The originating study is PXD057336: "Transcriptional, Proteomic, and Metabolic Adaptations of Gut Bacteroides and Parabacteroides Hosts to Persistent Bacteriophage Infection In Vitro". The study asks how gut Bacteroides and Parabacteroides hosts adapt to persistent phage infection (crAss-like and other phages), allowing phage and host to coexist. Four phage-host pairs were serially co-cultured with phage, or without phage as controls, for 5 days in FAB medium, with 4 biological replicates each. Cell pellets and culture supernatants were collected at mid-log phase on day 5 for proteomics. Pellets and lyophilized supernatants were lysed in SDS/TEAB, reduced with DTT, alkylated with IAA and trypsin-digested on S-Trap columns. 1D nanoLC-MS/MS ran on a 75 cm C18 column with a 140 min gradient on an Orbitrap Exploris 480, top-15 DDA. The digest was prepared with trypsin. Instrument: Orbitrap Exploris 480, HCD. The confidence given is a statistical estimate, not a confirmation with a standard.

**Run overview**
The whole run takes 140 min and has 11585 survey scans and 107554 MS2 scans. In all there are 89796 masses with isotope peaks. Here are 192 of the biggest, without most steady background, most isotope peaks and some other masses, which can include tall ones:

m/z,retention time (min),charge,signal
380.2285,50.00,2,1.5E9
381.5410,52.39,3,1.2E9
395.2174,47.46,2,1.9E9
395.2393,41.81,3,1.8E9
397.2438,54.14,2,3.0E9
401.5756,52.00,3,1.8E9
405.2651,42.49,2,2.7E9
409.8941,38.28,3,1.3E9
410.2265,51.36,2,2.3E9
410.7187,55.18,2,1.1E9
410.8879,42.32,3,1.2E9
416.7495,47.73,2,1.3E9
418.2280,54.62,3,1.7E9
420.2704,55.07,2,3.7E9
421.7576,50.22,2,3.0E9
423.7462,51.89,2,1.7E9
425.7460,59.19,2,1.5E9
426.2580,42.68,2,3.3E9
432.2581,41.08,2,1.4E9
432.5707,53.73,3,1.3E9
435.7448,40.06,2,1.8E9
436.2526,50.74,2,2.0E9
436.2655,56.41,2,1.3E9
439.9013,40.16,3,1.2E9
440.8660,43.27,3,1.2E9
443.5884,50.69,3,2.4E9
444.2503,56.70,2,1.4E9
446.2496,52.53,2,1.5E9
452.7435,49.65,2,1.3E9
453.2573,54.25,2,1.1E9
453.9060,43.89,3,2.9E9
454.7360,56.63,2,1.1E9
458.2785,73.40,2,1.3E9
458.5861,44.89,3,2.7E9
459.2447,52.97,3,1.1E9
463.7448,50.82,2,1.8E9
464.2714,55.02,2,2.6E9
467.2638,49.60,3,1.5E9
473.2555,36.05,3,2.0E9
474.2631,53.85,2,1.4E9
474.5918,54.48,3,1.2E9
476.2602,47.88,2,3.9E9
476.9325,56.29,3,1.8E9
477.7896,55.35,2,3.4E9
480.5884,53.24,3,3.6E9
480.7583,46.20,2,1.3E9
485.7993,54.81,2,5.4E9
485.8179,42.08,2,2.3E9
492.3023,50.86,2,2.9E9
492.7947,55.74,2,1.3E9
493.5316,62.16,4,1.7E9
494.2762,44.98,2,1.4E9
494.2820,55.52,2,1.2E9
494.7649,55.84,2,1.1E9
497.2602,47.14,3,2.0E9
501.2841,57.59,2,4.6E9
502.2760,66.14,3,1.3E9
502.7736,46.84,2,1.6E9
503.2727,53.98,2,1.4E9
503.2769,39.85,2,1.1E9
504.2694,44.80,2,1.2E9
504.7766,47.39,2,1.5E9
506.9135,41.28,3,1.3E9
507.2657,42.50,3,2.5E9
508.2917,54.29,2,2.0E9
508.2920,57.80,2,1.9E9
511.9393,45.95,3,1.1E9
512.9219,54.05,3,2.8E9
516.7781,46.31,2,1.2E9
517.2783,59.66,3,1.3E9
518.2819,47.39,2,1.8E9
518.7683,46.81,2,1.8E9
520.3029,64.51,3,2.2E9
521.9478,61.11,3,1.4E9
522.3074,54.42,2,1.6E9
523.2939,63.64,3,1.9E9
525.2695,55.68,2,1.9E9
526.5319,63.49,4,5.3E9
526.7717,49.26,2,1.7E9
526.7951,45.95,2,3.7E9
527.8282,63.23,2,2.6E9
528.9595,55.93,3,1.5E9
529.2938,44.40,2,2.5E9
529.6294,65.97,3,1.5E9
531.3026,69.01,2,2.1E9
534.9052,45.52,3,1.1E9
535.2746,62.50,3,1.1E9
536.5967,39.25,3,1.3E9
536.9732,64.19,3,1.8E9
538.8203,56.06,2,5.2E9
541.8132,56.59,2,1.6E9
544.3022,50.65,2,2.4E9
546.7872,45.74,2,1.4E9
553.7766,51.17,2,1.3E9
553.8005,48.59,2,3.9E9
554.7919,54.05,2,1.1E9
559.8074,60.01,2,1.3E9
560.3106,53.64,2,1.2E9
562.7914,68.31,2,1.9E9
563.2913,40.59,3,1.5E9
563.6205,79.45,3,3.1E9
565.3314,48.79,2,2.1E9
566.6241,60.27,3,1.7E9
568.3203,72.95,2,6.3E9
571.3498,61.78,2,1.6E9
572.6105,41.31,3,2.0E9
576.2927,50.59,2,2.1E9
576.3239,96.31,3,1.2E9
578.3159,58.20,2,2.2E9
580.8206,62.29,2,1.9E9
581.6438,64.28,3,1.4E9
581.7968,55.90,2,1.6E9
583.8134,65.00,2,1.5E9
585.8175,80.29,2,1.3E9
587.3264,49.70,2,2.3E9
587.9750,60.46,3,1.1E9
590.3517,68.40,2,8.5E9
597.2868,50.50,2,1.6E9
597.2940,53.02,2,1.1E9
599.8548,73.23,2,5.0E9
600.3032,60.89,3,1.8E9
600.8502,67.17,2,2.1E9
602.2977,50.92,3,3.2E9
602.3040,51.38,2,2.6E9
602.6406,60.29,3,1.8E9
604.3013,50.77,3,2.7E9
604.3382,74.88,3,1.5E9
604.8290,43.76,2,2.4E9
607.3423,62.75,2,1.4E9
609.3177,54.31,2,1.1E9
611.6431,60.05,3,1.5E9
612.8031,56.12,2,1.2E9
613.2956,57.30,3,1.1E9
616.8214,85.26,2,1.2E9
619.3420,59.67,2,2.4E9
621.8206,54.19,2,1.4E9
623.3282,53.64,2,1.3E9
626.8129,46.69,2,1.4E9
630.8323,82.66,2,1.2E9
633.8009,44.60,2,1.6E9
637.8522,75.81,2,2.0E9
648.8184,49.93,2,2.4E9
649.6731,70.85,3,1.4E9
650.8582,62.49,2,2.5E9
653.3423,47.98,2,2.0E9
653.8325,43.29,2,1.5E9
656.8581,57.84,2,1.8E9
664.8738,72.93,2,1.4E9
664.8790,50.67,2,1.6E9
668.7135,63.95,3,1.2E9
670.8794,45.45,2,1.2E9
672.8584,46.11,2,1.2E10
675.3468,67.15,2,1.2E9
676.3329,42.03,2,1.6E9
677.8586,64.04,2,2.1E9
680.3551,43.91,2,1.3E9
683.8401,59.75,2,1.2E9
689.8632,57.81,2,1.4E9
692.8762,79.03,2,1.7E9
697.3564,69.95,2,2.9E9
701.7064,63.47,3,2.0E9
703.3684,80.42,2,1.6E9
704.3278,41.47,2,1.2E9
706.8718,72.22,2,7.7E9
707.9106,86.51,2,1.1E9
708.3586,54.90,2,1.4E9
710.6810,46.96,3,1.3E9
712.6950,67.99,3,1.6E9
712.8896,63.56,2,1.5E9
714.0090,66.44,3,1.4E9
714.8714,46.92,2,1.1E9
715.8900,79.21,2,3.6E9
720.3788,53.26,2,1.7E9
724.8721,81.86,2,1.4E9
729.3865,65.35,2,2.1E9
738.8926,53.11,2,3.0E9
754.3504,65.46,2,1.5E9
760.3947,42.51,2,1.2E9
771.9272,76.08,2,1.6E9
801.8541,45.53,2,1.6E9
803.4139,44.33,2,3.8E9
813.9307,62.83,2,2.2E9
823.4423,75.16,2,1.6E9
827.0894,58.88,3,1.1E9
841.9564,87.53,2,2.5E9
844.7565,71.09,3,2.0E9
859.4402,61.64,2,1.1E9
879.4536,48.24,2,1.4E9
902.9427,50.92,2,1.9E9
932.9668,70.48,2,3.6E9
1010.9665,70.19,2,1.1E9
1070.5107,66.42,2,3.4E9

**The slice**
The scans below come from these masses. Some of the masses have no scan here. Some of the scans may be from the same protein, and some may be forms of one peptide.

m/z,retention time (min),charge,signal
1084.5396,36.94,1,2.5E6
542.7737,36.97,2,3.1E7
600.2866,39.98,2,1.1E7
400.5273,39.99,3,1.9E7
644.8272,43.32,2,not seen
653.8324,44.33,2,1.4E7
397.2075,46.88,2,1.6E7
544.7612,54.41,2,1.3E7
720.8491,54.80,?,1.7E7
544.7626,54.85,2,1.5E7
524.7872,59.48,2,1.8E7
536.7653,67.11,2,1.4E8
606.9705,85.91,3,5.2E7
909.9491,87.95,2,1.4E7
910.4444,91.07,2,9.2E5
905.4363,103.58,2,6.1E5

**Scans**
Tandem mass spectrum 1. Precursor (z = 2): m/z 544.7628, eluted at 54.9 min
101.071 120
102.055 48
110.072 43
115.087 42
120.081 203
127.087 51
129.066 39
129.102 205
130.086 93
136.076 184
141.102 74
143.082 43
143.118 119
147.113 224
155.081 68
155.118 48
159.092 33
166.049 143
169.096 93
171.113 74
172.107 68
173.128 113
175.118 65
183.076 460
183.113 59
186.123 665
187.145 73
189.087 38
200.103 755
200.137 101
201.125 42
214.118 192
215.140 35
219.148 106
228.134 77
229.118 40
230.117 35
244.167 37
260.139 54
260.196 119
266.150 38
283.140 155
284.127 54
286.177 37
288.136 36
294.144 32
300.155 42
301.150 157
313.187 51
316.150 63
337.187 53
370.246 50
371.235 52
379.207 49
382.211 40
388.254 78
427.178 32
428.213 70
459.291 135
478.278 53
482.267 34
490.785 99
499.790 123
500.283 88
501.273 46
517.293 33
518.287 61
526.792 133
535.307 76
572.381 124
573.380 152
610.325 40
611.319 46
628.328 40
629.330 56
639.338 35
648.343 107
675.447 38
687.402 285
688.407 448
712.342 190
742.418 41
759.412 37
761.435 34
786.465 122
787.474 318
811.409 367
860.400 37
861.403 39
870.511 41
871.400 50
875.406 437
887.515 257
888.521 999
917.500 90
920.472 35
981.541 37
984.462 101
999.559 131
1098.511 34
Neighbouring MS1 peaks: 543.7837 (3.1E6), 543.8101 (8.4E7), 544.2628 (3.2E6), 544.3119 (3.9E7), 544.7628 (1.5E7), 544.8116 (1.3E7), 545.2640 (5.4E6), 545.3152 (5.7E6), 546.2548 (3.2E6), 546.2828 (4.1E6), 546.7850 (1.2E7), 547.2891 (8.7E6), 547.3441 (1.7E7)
Peak identities:
175.12: y1
379.21: y3
478.28: y4
712.34: y6
875.41: y7
214.12: b2
648.34: y6-CH4SO
811.41: y7-CH4SO
186.12: a2
120.08: immonium F
136.08: immonium Y
Proposed sequence: NVYSM[+15.9949]VGFR [0.99]
Likely also present: AQTVDLAQIK, 2+, precursor 543.81. Ions: y1 147.11, b2 200.10, y2 260.20, b3 301.15, y3 388.25, y4 459.29, b6 628.33, y6 687.40, y7 786.47, y8 887.52

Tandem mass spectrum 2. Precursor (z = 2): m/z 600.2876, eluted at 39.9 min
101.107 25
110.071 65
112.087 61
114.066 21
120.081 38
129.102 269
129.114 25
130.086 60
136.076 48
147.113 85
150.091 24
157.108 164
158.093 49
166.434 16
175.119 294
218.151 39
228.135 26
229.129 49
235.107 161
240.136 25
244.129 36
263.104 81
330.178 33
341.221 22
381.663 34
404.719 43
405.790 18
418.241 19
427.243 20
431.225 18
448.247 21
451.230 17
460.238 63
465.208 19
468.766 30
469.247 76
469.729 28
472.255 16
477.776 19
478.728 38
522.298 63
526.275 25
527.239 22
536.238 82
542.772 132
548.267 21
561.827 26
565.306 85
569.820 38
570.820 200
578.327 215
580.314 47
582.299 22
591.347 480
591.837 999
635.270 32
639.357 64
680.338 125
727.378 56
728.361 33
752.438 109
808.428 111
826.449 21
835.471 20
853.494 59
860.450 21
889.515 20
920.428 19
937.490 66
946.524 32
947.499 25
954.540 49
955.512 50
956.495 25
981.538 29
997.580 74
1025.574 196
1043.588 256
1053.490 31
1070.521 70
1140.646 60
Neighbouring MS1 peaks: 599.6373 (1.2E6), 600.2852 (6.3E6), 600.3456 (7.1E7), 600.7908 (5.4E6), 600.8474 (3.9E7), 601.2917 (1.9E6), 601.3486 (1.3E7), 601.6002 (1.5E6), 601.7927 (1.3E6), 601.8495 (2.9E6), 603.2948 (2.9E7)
Peak identities:
147.11: y1
418.24: y3
565.31: y4
680.34: y5
808.43: y6
404.72: y6^2+
937.49: y7
469.25: y7^2+
542.77: y8^2+
263.10: b2
635.27: b5
469.73: b7^2+
527.24: b8^2+
129.10: y1-H2O
130.09: y1-NH3
244.13: y2-H2O
460.24: y7-H2O^2+
920.43: b7-H2O
235.11: a2
101.11: immonium K
112.09: immonium R-NH3
120.08: immonium F
129.11: immonium R
Proposed sequence: DFEKDFRDK [0.99]
Likely also present: RPGQSLITTAR, 2+, precursor 600.35. Ions: y1 175.12, b5 526.28, b6 639.36, b7 752.44, b8 853.49, y8 889.52, b9 954.54, b10 1025.57, y10 1043.59

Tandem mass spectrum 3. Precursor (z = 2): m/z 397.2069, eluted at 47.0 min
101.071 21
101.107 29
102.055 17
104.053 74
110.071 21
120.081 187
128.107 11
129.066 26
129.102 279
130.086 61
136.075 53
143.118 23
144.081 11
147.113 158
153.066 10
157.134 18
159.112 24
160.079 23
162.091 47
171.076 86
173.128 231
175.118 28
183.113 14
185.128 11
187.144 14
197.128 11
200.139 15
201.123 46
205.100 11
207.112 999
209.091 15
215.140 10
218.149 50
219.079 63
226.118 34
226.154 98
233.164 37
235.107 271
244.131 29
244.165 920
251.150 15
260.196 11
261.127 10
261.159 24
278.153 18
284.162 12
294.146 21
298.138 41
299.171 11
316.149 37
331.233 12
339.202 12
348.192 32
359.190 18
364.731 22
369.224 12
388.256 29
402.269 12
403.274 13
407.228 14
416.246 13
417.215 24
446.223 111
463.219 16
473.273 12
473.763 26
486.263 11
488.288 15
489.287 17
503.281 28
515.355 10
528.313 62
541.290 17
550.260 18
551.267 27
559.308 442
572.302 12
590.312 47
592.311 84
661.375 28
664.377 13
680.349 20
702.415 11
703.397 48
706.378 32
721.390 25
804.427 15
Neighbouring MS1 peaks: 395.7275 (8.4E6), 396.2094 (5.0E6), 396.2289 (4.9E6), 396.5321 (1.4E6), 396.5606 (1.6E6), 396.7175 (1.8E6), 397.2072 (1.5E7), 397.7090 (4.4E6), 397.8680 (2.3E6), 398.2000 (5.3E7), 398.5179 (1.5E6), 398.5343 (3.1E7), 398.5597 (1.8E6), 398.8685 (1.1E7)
Peak identities:
147.11: y1
244.17: y2
359.19: y3
446.22: y4
559.31: y5
706.38: y6
235.11: b2
348.19: b3
129.10: y1-H2O
130.09: y1-NH3
226.15: y2-H2O
541.29: y5-H2O
417.22: b4-H2O
207.11: a2
173.13: int. LS-CO
183.11: int. LS-H2O
201.12: int. LS
233.16: int. FL-CO
261.16: int. FL
298.14: int. LSD-H2O
316.15: int. LSD
463.22: int. FLSD
101.11: immonium K
120.08: immonium F
Proposed sequence: SFLSDPK [0.99]

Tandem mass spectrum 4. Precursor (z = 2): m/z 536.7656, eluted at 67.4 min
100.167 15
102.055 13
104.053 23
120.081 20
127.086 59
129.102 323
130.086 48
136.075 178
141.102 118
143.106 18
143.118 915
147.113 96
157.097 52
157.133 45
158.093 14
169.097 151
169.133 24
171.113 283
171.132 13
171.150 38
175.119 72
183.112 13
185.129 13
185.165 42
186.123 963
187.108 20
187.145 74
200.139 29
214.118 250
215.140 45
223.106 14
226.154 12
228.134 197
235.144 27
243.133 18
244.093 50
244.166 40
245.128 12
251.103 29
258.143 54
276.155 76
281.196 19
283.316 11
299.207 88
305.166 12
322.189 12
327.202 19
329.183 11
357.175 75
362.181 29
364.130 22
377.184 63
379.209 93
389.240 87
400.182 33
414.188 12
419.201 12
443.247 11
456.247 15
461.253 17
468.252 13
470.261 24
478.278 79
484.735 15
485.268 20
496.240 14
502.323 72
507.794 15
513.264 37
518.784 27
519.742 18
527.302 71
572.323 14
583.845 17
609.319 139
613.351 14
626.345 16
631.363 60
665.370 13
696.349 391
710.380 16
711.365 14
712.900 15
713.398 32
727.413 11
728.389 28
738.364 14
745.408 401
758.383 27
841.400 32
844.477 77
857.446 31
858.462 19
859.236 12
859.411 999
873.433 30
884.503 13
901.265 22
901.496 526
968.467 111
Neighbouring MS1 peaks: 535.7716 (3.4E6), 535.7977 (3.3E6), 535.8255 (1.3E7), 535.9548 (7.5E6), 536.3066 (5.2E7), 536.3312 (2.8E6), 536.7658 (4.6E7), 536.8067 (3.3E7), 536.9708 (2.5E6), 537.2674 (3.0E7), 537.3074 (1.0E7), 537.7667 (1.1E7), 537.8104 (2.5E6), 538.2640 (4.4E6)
Compared with scan 1, this peptide measures about 15.99 Da lighter. Recurring here: scan 1's b2, y1, y3 and y4. Shifted by that mass: scan 1's y6 to 696.35, y7 to 859.41.
Peak identities:
175.12: y1
322.19: y2
379.21: y3
478.28: y4
609.32: y5
305.17: y5^2+
696.35: y6
859.41: y7
214.12: b2
377.18: b3
158.09: y1-NH3
362.18: y3-NH3
461.25: y4-NH3
841.40: y7-H2O
186.12: a2
104.05: immonium M
120.08: immonium F
136.08: immonium Y
Proposed sequence: NVYSMVGFR [0.99]
Likely also present: GLGVNELLEK, 2+, precursor 536.31. Ions: y1 147.11, b2 171.11, b3 228.13, y2 276.16, b4 327.20, y3 389.24, y4 502.32, y5 631.36, y6 745.41, y7 844.48, y8 901.50

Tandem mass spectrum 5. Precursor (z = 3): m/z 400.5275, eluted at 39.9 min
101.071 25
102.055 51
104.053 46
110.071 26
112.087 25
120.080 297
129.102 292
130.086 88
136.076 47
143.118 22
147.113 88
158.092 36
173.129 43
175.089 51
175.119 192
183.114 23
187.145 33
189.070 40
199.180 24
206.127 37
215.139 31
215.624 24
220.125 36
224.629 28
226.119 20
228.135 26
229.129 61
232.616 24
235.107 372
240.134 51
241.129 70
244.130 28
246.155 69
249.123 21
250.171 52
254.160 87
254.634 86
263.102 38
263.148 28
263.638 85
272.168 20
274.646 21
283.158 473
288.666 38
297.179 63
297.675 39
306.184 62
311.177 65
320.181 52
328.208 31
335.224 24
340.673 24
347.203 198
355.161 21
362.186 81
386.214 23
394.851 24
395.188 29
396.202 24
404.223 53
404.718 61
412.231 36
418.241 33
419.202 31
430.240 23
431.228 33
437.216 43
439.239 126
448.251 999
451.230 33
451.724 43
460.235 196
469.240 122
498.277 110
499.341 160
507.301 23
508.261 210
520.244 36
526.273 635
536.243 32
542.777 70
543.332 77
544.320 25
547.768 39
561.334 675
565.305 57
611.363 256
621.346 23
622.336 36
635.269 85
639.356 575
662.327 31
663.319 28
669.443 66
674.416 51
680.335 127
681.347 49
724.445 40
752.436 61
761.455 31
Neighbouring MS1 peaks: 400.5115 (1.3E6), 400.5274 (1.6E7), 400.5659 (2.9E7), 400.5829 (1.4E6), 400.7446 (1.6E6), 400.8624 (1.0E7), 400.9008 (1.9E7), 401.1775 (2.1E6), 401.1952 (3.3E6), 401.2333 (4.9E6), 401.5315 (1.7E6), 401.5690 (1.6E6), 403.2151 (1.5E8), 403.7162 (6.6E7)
Same neutral mass as scan 2, at another charge and at about the same time. Recurring here: scan 2's b5, y1, y3, y4, y5, y6^2+, y7^2+ and y8^2+.
Peak identities:
147.11: y1
418.24: y3
565.31: y4
283.16: y4^2+
680.34: y5
340.67: y5^2+
404.72: y6^2+
469.24: y7^2+
542.78: y8^2+
362.19: y8^3+
263.10: b2
520.24: b4
635.27: b5
129.10: y1-H2O
130.09: y1-NH3
244.13: y2-H2O
274.65: y4-NH3^2+
662.33: y5-H2O
663.32: y5-NH3
396.20: y6-NH3^2+
460.24: y7-H2O^2+
235.11: a2
394.85: precursor-NH3^3+
419.20: int. DFR
102.06: immonium E
112.09: immonium R-NH3
120.08: immonium F
395.19: precursor-NH3^3+ M+1
Proposed sequence: DFEKDFRDK [0.99]
Likely also present: RPGQSLITTAR, 3+, precursor 400.57. Ions: y1 175.12, y2 246.16, b2 254.16, y3 347.20, b4 439.24, y4 448.25, b5 526.27, y5 561.33, b6 639.36, y6 674.42, b7 752.44, y7 761.46

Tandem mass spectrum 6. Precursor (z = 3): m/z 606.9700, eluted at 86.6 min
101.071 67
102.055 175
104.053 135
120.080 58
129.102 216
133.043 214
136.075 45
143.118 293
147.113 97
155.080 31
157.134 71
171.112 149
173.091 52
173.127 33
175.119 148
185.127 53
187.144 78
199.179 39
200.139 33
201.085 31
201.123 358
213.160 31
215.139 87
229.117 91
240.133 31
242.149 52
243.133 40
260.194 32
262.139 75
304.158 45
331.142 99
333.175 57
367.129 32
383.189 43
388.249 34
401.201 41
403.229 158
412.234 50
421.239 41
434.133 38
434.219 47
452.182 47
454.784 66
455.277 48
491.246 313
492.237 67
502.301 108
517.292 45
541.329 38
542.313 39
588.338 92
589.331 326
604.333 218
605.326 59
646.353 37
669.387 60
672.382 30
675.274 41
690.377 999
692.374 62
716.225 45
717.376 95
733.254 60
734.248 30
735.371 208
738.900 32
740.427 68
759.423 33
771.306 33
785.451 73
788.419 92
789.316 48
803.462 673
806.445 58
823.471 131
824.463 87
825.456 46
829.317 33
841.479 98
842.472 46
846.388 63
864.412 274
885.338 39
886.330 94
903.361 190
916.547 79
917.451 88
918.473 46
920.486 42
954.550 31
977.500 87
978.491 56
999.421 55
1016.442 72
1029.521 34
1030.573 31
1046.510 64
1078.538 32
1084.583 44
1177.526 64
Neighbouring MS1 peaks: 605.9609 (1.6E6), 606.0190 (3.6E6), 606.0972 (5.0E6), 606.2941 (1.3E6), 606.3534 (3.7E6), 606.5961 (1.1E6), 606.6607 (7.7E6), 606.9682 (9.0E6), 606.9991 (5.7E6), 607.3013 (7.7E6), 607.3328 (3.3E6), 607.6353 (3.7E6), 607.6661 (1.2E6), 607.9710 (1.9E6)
Peak identities:
175.12: y1
304.16: y2
403.23: y3
502.30: y4
589.33: y5
690.38: y6
803.46: y7
916.55: y8
1030.57: y9
171.11: b2
331.14: b3
675.27: b7
789.32: b8
903.36: b9
1016.44: b10
785.45: y7-H2O
771.31: b8-H2O
885.34: b9-H2O
886.33: b9-NH3
999.42: b10-NH3
143.12: a2
434.13: int. C[+57.0215]GTD
102.06: immonium E
133.04: immonium C(cam)
Proposed sequence: GLC[+57.0215]GTDANNLLTSVVER [0.75]; GIC[+57.0215]GTDANNLLTSVVER [0.20]
Likely also present: GLKLEQATIEMLGTADK, 3+, precursor 606.66. Ions: y1 147.11, y2 262.14, y3 333.18, y5 491.25, b5 541.33, y6 604.33, b6 669.39, y7 735.37, b7 740.43, b8 841.48, y8 864.41, y9 977.50, y10 1078.54

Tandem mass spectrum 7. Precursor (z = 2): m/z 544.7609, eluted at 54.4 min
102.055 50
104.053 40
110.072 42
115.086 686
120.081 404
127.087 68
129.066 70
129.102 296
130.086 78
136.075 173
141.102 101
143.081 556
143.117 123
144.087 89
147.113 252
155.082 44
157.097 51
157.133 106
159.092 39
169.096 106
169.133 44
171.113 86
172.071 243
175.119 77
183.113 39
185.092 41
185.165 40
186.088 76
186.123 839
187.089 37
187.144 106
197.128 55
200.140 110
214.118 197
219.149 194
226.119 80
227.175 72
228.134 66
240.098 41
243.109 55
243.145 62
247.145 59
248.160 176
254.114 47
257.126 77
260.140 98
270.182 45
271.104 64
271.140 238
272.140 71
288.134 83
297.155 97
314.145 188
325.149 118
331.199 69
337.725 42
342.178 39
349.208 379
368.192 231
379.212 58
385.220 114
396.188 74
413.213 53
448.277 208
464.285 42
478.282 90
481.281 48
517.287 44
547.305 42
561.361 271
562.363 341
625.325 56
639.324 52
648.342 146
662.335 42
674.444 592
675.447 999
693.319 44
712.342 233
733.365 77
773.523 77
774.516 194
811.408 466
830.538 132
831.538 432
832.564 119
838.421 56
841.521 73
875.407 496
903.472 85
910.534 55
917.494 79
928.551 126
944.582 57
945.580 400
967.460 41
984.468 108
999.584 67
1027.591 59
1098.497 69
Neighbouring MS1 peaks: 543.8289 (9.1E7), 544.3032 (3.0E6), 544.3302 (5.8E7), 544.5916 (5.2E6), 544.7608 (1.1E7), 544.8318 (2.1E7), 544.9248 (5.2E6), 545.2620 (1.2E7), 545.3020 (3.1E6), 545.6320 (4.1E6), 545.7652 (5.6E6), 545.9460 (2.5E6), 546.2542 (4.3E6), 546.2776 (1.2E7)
The same precursor as scan 1 and at about the same time. Recurring here: scan 1's b2, y1, y3, y4, y6 and y7.
Peak identities:
175.12: y1
379.21: y3
478.28: y4
625.33: y5
712.34: y6
875.41: y7
214.12: b2
811.41: y7-CH4SO
186.12: a2
104.05: immonium M
120.08: immonium F
136.08: immonium Y
Proposed sequence: NVYSM[+15.9949]VGFR [0.99]
Likely also present: FVTWMEAQGHNPSK, 3+, precursor 544.59. Ions: y1 147.11, b2 247.15, y3 331.20, y6 639.32, y8 838.42, y9 967.46, y10 1098.50

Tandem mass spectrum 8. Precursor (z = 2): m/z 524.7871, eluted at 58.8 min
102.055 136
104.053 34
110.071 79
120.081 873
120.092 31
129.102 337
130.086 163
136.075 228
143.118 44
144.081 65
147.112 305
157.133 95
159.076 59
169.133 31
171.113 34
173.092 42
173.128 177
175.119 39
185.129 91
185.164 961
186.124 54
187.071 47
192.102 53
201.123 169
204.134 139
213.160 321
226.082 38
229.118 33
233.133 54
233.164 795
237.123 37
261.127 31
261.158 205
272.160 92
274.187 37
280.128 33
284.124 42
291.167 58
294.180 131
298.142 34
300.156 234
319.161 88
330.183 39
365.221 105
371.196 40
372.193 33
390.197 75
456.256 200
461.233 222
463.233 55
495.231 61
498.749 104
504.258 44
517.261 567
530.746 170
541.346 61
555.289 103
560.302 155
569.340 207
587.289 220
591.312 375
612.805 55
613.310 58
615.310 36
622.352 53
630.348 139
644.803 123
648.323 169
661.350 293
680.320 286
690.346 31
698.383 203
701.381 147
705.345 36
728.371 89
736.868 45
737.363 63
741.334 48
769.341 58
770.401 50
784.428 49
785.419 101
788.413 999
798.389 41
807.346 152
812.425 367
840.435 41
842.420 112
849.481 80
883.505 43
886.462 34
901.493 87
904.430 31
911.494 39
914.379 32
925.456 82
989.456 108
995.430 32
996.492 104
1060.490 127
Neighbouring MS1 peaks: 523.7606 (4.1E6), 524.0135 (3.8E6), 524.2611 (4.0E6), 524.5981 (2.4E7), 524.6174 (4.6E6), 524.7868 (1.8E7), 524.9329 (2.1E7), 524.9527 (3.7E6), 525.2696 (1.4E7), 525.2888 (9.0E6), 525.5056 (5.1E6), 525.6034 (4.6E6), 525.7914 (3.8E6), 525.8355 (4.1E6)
Peak identities:
147.11: y1
291.17: y3
517.26: y5
630.35: y6
701.38: y7
788.41: y8
901.49: y9
261.16: b2
129.10: y1-H2O
130.09: y1-NH3
613.31: y6-NH3
770.40: y8-H2O
330.18: b3-H2O
233.16: a2
272.16: int. LSA
284.12: int. PEG
102.06: immonium E
120.08: immonium F
Proposed sequence: FLSALPEGSK [0.98]
Likely also present: RDALLENVTVAADGK, 3+, precursor 524.62. Ions: y2 204.13, y3 319.16, y4 390.20, b4 456.26, y5 461.23, y6 560.30, b5 569.34, y7 661.35, b6 698.38, b7 812.43, b8 911.49

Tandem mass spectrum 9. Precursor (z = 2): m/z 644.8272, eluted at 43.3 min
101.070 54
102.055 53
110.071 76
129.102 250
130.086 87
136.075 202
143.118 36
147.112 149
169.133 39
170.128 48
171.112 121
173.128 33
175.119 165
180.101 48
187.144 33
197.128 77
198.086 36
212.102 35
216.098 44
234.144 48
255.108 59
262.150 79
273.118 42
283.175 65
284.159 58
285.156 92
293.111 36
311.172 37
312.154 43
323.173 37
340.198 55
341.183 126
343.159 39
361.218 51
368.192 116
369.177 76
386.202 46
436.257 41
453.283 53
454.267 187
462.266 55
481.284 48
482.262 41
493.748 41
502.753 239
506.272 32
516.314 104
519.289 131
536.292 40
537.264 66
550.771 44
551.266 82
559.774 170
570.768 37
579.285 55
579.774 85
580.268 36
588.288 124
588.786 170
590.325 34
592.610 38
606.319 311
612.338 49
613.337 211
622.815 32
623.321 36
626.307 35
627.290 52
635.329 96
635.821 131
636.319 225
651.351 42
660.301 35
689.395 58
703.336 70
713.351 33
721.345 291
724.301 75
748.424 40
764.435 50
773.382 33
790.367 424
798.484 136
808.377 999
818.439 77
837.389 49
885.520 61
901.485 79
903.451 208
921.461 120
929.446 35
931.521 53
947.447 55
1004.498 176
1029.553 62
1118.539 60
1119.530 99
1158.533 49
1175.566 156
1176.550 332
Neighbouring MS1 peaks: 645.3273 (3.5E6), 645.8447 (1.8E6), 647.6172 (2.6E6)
Peak identities:
175.12: y1
262.15: y2
361.22: y3
462.27: y4
519.29: y5
606.32: y6
721.35: y7
790.37: y8
903.45: y9
1004.50: y10
502.75: y10^2+
1118.54: y11
559.77: y11^2+
1175.57: y12
588.29: y12^2+
171.11: b2
285.16: b3
386.20: b4
703.34: y7-H2O
493.75: y10-H2O^2+
550.77: y11-H2O^2+
551.27: y11-NH3^2+
1158.53: y12-NH3
579.29: y12-H2O^2+
579.77: y12-NH3^2+
368.19: b4-H2O
369.18: b4-NH3
482.26: b5-NH3
143.12: a2
635.82: precursor-H2O^2+
636.32: precursor-NH3^2+
198.09: int. NT-H2O
216.10: int. NT
255.11: int. GNT-H2O
273.12: int. GNT
284.16: int. TLS[-18.0106]
588.79: y12^2+ M+1
Proposed sequence: IGNTLS[-18.0106]DSGTVSR [0.70]; IGNTLSD[-18.0106]SGTVSR [0.20]; something else [0.10]

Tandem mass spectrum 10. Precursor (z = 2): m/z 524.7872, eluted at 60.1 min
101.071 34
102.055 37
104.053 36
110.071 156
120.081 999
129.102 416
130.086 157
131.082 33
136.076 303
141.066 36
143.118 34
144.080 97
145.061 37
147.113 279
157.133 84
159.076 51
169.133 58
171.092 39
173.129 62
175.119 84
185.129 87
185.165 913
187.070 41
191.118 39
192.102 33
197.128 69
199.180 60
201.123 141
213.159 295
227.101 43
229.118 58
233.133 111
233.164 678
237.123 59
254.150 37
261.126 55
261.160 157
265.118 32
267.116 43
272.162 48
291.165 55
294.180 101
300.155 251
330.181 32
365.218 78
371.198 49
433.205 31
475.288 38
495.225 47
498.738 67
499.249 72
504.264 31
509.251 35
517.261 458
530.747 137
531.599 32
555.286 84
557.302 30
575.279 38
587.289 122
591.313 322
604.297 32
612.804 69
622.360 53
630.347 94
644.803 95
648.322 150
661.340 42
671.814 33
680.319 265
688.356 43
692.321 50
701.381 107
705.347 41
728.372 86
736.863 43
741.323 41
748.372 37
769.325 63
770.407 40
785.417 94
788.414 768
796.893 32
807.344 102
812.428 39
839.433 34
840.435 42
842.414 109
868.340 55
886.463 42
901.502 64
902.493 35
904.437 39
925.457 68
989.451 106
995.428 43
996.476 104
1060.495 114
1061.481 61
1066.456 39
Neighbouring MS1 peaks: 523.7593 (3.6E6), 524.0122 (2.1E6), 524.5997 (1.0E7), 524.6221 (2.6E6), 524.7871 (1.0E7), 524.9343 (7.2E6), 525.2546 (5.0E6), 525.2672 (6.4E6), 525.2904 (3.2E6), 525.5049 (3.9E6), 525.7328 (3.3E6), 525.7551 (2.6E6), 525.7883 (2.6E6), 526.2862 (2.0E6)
The same precursor as scan 8. The peaks in common include scan 8's b2, y1, y3, y5, y6, y7, y8 and y9.
Peak identities:
147.11: y1
291.17: y3
517.26: y5
630.35: y6
701.38: y7
788.41: y8
901.50: y9
261.16: b2
129.10: y1-H2O
130.09: y1-NH3
499.25: y5-H2O
770.41: y8-H2O
330.18: b3-H2O
233.16: a2
254.15: int. LSA-H2O
272.16: int. LSA
102.06: immonium E
120.08: immonium F
Proposed sequence: FLSALPEGSK [0.99]
Likely also present: VLADLAM[+15.9949]NHPEAFK, 3+, precursor 524.60. Ions: b2 213.16, y2 294.18, y3 365.22, y5 591.31, y6 728.37, y7 842.41, y8 989.45

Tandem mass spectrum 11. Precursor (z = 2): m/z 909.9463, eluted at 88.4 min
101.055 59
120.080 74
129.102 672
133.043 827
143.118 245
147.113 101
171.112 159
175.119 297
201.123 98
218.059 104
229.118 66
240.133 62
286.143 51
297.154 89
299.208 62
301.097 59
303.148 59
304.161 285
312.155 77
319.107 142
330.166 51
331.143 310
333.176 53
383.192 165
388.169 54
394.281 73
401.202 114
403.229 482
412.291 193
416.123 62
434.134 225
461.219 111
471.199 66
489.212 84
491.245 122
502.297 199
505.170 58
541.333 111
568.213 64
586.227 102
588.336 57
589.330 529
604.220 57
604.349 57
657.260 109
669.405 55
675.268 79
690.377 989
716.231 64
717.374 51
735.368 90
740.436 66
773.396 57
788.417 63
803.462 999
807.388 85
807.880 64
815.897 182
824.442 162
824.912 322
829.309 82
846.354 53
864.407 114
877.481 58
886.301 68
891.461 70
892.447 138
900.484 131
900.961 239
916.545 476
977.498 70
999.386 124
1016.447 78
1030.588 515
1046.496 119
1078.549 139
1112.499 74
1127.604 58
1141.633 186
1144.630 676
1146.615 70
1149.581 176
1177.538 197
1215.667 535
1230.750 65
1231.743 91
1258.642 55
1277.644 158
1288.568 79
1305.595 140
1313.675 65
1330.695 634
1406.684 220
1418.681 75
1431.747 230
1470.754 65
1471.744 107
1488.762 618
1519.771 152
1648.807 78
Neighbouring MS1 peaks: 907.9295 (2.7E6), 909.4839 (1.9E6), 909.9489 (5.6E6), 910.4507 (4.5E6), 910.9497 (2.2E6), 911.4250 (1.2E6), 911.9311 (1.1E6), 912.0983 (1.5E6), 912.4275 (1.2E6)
Peak identities:
175.12: y1
304.16: y2
403.23: y3
502.30: y4
589.33: y5
690.38: y6
803.46: y7
916.55: y8
1030.59: y9
1144.63: y10
1215.67: y11
1330.70: y12
1431.75: y13
1488.76: y14
1648.81: y15
171.11: b2
331.14: b3
489.21: b5
1016.45: b10
1127.60: y10-NH3
1313.68: y12-NH3
1470.75: y14-H2O
1471.74: y14-NH3
815.90: y15-H2O^2+
471.20: b5-H2O
586.23: b6-H2O
657.26: b7-H2O
1112.50: b11-NH3
143.12: a2
303.15: a3
461.22: a5
201.12: int. VE-CO
218.06: int. C[+57.0215]G
229.12: int. VE
301.10: int. C[+57.0215]GT-H2O
319.11: int. C[+57.0215]GT
434.13: int. C[+57.0215]GTD
133.04: immonium C(cam)
Proposed sequence: GLC[+57.0215]GTDANNLLTSVVER [0.70]; GIC[+57.0215]GTDANNLLTSVVER [0.20]

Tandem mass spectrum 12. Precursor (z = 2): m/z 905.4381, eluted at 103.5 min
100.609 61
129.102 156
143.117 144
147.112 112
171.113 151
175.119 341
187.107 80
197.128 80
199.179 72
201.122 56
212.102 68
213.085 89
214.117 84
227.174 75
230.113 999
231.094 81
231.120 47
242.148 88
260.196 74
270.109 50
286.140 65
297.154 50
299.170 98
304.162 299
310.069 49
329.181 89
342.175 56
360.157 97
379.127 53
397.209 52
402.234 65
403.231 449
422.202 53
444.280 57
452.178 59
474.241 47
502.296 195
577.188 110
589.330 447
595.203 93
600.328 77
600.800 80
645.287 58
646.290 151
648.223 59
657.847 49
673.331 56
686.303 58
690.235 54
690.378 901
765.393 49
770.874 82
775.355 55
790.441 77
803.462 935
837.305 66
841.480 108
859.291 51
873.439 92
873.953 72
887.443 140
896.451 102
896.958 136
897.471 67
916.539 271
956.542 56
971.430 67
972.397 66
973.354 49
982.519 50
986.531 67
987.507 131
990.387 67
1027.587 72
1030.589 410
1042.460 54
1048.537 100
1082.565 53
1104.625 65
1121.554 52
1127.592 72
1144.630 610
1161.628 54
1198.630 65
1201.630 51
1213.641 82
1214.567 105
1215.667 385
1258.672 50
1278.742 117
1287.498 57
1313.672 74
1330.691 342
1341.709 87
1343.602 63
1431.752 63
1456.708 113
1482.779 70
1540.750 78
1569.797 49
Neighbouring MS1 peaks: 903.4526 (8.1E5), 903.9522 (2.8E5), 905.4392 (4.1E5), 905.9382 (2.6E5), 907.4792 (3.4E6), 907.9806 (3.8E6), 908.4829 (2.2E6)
Peak identities:
175.12: y1
304.16: y2
403.23: y3
502.30: y4
589.33: y5
690.38: y6
803.46: y7
916.54: y8
1030.59: y9
1144.63: y10
1215.67: y11
1330.69: y12
1431.75: y13
171.11: b2
379.13: b4
595.20: b6
1127.59: y10-NH3
1198.63: y11-NH3
1313.67: y12-NH3
577.19: b6-H2O
648.22: b7-H2O
990.39: b10-NH3
143.12: a2
187.11: int. SV
199.18: int. LL-CO
227.17: int. LL
310.07: int. C[+47.9847]GT
342.18: int. NNL
Proposed sequence: GIC[+47.9847]GTDANNLLTSVVER [0.45]; GLC[+47.9847]GTDANNLLTSVVER [0.45]

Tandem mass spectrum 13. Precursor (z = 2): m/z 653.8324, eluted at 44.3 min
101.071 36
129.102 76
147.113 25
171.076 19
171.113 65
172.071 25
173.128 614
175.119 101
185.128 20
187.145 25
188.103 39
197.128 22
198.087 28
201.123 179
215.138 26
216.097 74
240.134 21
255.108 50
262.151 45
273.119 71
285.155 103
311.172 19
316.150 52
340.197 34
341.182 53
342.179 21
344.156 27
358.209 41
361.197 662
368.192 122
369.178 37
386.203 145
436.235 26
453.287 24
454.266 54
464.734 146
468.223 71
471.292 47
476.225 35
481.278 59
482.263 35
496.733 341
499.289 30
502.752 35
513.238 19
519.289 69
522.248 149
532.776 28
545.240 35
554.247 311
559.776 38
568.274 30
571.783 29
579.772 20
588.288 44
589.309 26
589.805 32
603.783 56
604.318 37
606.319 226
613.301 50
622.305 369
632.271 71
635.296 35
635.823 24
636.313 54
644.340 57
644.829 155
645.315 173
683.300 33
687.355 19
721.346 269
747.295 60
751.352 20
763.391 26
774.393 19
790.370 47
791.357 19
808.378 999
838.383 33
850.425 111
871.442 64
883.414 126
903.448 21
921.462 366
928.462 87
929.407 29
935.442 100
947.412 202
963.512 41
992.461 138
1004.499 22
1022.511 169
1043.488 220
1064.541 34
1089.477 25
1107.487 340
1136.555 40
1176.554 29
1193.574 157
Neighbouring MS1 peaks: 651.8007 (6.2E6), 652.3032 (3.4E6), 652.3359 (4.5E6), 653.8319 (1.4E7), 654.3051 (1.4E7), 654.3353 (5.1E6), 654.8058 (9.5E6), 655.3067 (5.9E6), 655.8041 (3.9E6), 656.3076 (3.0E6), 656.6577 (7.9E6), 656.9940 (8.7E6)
Peak identities:
175.12: y1
262.15: y2
519.29: y5
606.32: y6
721.35: y7
808.38: y8
921.46: y9
1022.51: y10
1136.56: y11
1193.57: y12
171.11: b2
285.16: b3
386.20: b4
499.29: b5
790.37: y8-H2O
791.36: y8-NH3
903.45: y9-H2O
1004.50: y10-H2O
502.75: y10-H2O^2+
559.78: y11-H2O^2+
1176.55: y12-NH3
588.29: y12-H2O^2+
368.19: b4-H2O
369.18: b4-NH3
481.28: b5-H2O
482.26: b5-NH3
358.21: a4
471.29: a5
644.83: precursor-H2O^2+
645.32: precursor-NH3^2+
255.11: int. GNT-H2O
273.12: int. GNT
316.15: int. LSD
Proposed sequence: IGNTLSDSGTVSR [0.99]

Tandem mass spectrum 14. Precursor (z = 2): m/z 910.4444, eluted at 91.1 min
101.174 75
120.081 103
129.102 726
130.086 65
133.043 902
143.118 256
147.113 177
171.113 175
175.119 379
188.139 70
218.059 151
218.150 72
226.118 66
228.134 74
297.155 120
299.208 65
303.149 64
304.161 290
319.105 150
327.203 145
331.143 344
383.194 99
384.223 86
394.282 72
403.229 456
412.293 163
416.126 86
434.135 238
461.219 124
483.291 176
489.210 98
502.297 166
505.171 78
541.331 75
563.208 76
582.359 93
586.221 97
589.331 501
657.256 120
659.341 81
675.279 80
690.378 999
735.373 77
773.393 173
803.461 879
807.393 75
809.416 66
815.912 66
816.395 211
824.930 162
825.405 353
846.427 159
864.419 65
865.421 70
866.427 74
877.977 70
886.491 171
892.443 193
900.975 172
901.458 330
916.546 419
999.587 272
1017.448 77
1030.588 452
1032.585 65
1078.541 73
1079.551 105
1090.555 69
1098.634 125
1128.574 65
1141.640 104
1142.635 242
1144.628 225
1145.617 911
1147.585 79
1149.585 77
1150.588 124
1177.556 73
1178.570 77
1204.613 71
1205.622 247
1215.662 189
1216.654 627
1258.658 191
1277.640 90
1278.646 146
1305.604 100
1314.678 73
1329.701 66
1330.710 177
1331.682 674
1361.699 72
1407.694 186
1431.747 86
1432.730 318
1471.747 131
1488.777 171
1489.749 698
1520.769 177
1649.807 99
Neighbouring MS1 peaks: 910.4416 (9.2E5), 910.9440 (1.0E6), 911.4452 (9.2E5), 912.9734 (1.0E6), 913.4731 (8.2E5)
Peak identities:
175.12: y1
304.16: y2
403.23: y3
502.30: y4
589.33: y5
690.38: y6
803.46: y7
916.55: y8
1030.59: y9
1145.62: y10
1216.65: y11
1331.68: y12
1432.73: y13
1489.75: y14
171.11: b2
331.14: b3
489.21: b5
675.28: b7
1471.75: y14-H2O
816.40: y15-H2O^2+
143.12: a2
303.15: a3
461.22: a5
218.06: int. C[+57.0215]G
228.13: int. NL
319.11: int. C[+57.0215]GT
434.14: int. C[+57.0215]GTD
133.04: immonium C(cam)
Proposed sequence: GIC[+57.0215]GTDAN[+0.9840]NLLTSVVER [0.50]; GLC[+57.0215]GTDAN[+0.9840]NLLTSVVER [0.50]

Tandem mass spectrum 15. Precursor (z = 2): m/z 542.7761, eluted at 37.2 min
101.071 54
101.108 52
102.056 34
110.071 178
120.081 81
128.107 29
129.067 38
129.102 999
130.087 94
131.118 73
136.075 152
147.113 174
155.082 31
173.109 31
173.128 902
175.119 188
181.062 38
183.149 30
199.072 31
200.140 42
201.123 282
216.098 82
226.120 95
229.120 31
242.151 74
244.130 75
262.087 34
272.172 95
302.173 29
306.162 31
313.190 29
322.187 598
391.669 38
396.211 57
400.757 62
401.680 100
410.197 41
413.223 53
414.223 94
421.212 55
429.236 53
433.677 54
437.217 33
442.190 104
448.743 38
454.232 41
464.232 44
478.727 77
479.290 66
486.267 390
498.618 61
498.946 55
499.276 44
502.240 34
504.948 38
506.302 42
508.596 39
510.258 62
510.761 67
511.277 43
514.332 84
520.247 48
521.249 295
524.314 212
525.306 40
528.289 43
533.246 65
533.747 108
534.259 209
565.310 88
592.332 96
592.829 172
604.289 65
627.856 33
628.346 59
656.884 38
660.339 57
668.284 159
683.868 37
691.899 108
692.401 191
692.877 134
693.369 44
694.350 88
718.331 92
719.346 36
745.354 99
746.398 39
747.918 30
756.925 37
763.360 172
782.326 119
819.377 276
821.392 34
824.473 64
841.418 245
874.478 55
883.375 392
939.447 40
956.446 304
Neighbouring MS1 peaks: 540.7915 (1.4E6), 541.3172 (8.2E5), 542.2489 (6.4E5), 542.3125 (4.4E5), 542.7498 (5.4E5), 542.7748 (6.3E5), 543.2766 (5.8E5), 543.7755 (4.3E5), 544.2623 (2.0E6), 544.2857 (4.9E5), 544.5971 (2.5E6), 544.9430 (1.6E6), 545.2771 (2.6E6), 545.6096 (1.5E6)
Peak identities:
175.12: y1
322.19: y2
437.22: y3
565.31: y4
694.35: y5
841.42: y6
421.21: y6^2+
956.45: y7
478.73: y7^2+
244.13: b2
763.36: b6
226.12: b2-H2O
745.35: b6-H2O
101.11: a1
534.26: precursor-NH3^2+
102.06: immonium E
120.08: immonium F
Proposed sequence: KDFEKDFR [0.99]
Likely also present: SITNM[+15.9949]GGTMR, 2+, precursor 542.25. Ions: b2 201.12, b3 302.17, y4 464.23, y5 521.25, y6 668.28, y7 782.33, y8 883.38

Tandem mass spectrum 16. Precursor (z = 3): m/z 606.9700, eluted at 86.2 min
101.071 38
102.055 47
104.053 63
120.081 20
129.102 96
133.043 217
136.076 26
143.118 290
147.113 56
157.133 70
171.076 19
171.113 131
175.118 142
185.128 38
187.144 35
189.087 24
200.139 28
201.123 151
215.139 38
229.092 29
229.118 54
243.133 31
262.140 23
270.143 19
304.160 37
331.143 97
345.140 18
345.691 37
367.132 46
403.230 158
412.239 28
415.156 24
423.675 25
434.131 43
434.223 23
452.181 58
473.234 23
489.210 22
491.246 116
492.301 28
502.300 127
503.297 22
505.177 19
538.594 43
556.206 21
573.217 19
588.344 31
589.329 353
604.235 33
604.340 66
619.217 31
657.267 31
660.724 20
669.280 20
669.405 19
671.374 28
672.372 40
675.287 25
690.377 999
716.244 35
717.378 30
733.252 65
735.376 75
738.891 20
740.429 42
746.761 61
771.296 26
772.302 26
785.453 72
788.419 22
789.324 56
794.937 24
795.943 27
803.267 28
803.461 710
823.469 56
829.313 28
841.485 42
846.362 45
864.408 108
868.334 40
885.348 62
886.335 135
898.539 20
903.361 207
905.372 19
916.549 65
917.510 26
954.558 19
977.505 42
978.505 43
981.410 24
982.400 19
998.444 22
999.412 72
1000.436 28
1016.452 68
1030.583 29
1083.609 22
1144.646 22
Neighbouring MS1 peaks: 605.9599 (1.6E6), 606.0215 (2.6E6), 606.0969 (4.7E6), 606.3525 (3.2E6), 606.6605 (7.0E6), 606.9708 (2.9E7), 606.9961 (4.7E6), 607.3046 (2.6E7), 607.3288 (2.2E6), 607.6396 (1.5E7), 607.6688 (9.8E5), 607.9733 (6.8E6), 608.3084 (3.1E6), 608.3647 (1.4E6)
Peak identities:
175.12: y1
304.16: y2
403.23: y3
502.30: y4
589.33: y5
690.38: y6
345.69: y6^2+
803.46: y7
916.55: y8
1030.58: y9
1144.65: y10
171.11: b2
331.14: b3
489.21: b5
604.24: b6
675.29: b7
789.32: b8
903.36: b9
1016.45: b10
672.37: y6-H2O
785.45: y7-H2O
898.54: y8-H2O
657.27: b7-H2O
771.30: b8-H2O
772.30: b8-NH3
885.35: b9-H2O
886.34: b9-NH3
998.44: b10-H2O
999.41: b10-NH3
143.12: a2
171.08: int. TS-H2O
187.14: int. LT-CO
189.09: int. TS
201.12: int. VE-CO
215.14: int. LT
229.09: int. NN
229.12: int. VE
345.14: int. GTDA
415.16: int. DANN
434.13: int. C[+57.0215]GTD
102.06: immonium E
133.04: immonium C(cam)
Proposed sequence: GLC[+57.0215]GTDANNLLTSVVER [0.75]; GIC[+57.0215]GTDANNLLTSVVER [0.20]
Likely also present: GLKLEQATIEMLGTADK, 3+, precursor 606.66. Ions: y1 147.11, y2 262.14, y4 434.22, y5 491.25, b7 740.43, y8 864.41, b9 954.56, b10 1083.61

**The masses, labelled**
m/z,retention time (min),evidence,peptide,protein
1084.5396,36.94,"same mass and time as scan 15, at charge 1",KDFEKDFR,Nucleotidyltransferase (A0A412P901)
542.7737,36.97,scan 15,KDFEKDFR,Nucleotidyltransferase (A0A412P901)
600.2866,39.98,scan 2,DFEKDFRDK,Nucleotidyltransferase (A0A412P901)
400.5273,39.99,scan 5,DFEKDFRDK,Nucleotidyltransferase (A0A412P901)
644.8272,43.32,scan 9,IGNTLS[-18.0106]DSGTVSR (site uncertain),Nucleotidyltransferase (A0A412P901)
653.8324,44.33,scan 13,IGNTLSDSGTVSR,Nucleotidyltransferase (A0A412P901)
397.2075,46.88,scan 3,SFLSDPK,Nucleotidyltransferase (A0A412P901)
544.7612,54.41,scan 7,NVYSM[+15.9949]VGFR,Nucleotidyltransferase (A0A412P901)
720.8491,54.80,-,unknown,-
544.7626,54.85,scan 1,NVYSM[+15.9949]VGFR,Nucleotidyltransferase (A0A412P901)
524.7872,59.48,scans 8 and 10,FLSALPEGSK,Nucleotidyltransferase (A0A412P901)
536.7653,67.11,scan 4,NVYSMVGFR,Nucleotidyltransferase (A0A412P901)
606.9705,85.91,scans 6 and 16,GLC[+57.0215]GTDANNLLTSVVER (I or L uncertain),Nucleotidyltransferase (A0A412P901)
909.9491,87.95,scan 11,GLC[+57.0215]GTDANNLLTSVVER (I or L uncertain),Nucleotidyltransferase (A0A412P901)
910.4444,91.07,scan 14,GIC[+57.0215]GTDAN[+0.9840]NLLTSVVER (I or L uncertain),Nucleotidyltransferase (A0A412P901)
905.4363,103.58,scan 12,GIC[+47.9847]GTDANNLLTSVVER (I or L uncertain),Nucleotidyltransferase (A0A412P901)

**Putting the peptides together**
- Scans 1, 2, 3, 4, 5, 6, 7, 8, 9, 10, 11, 12, 13, 14, 15 and 16: 8 peptides of Nucleotidyltransferase (DWX27_10775, A0A412P901, Bacteroides intestinalis). These scans cover residues 54-63, 135-183 and 232-238 of its 303 residues.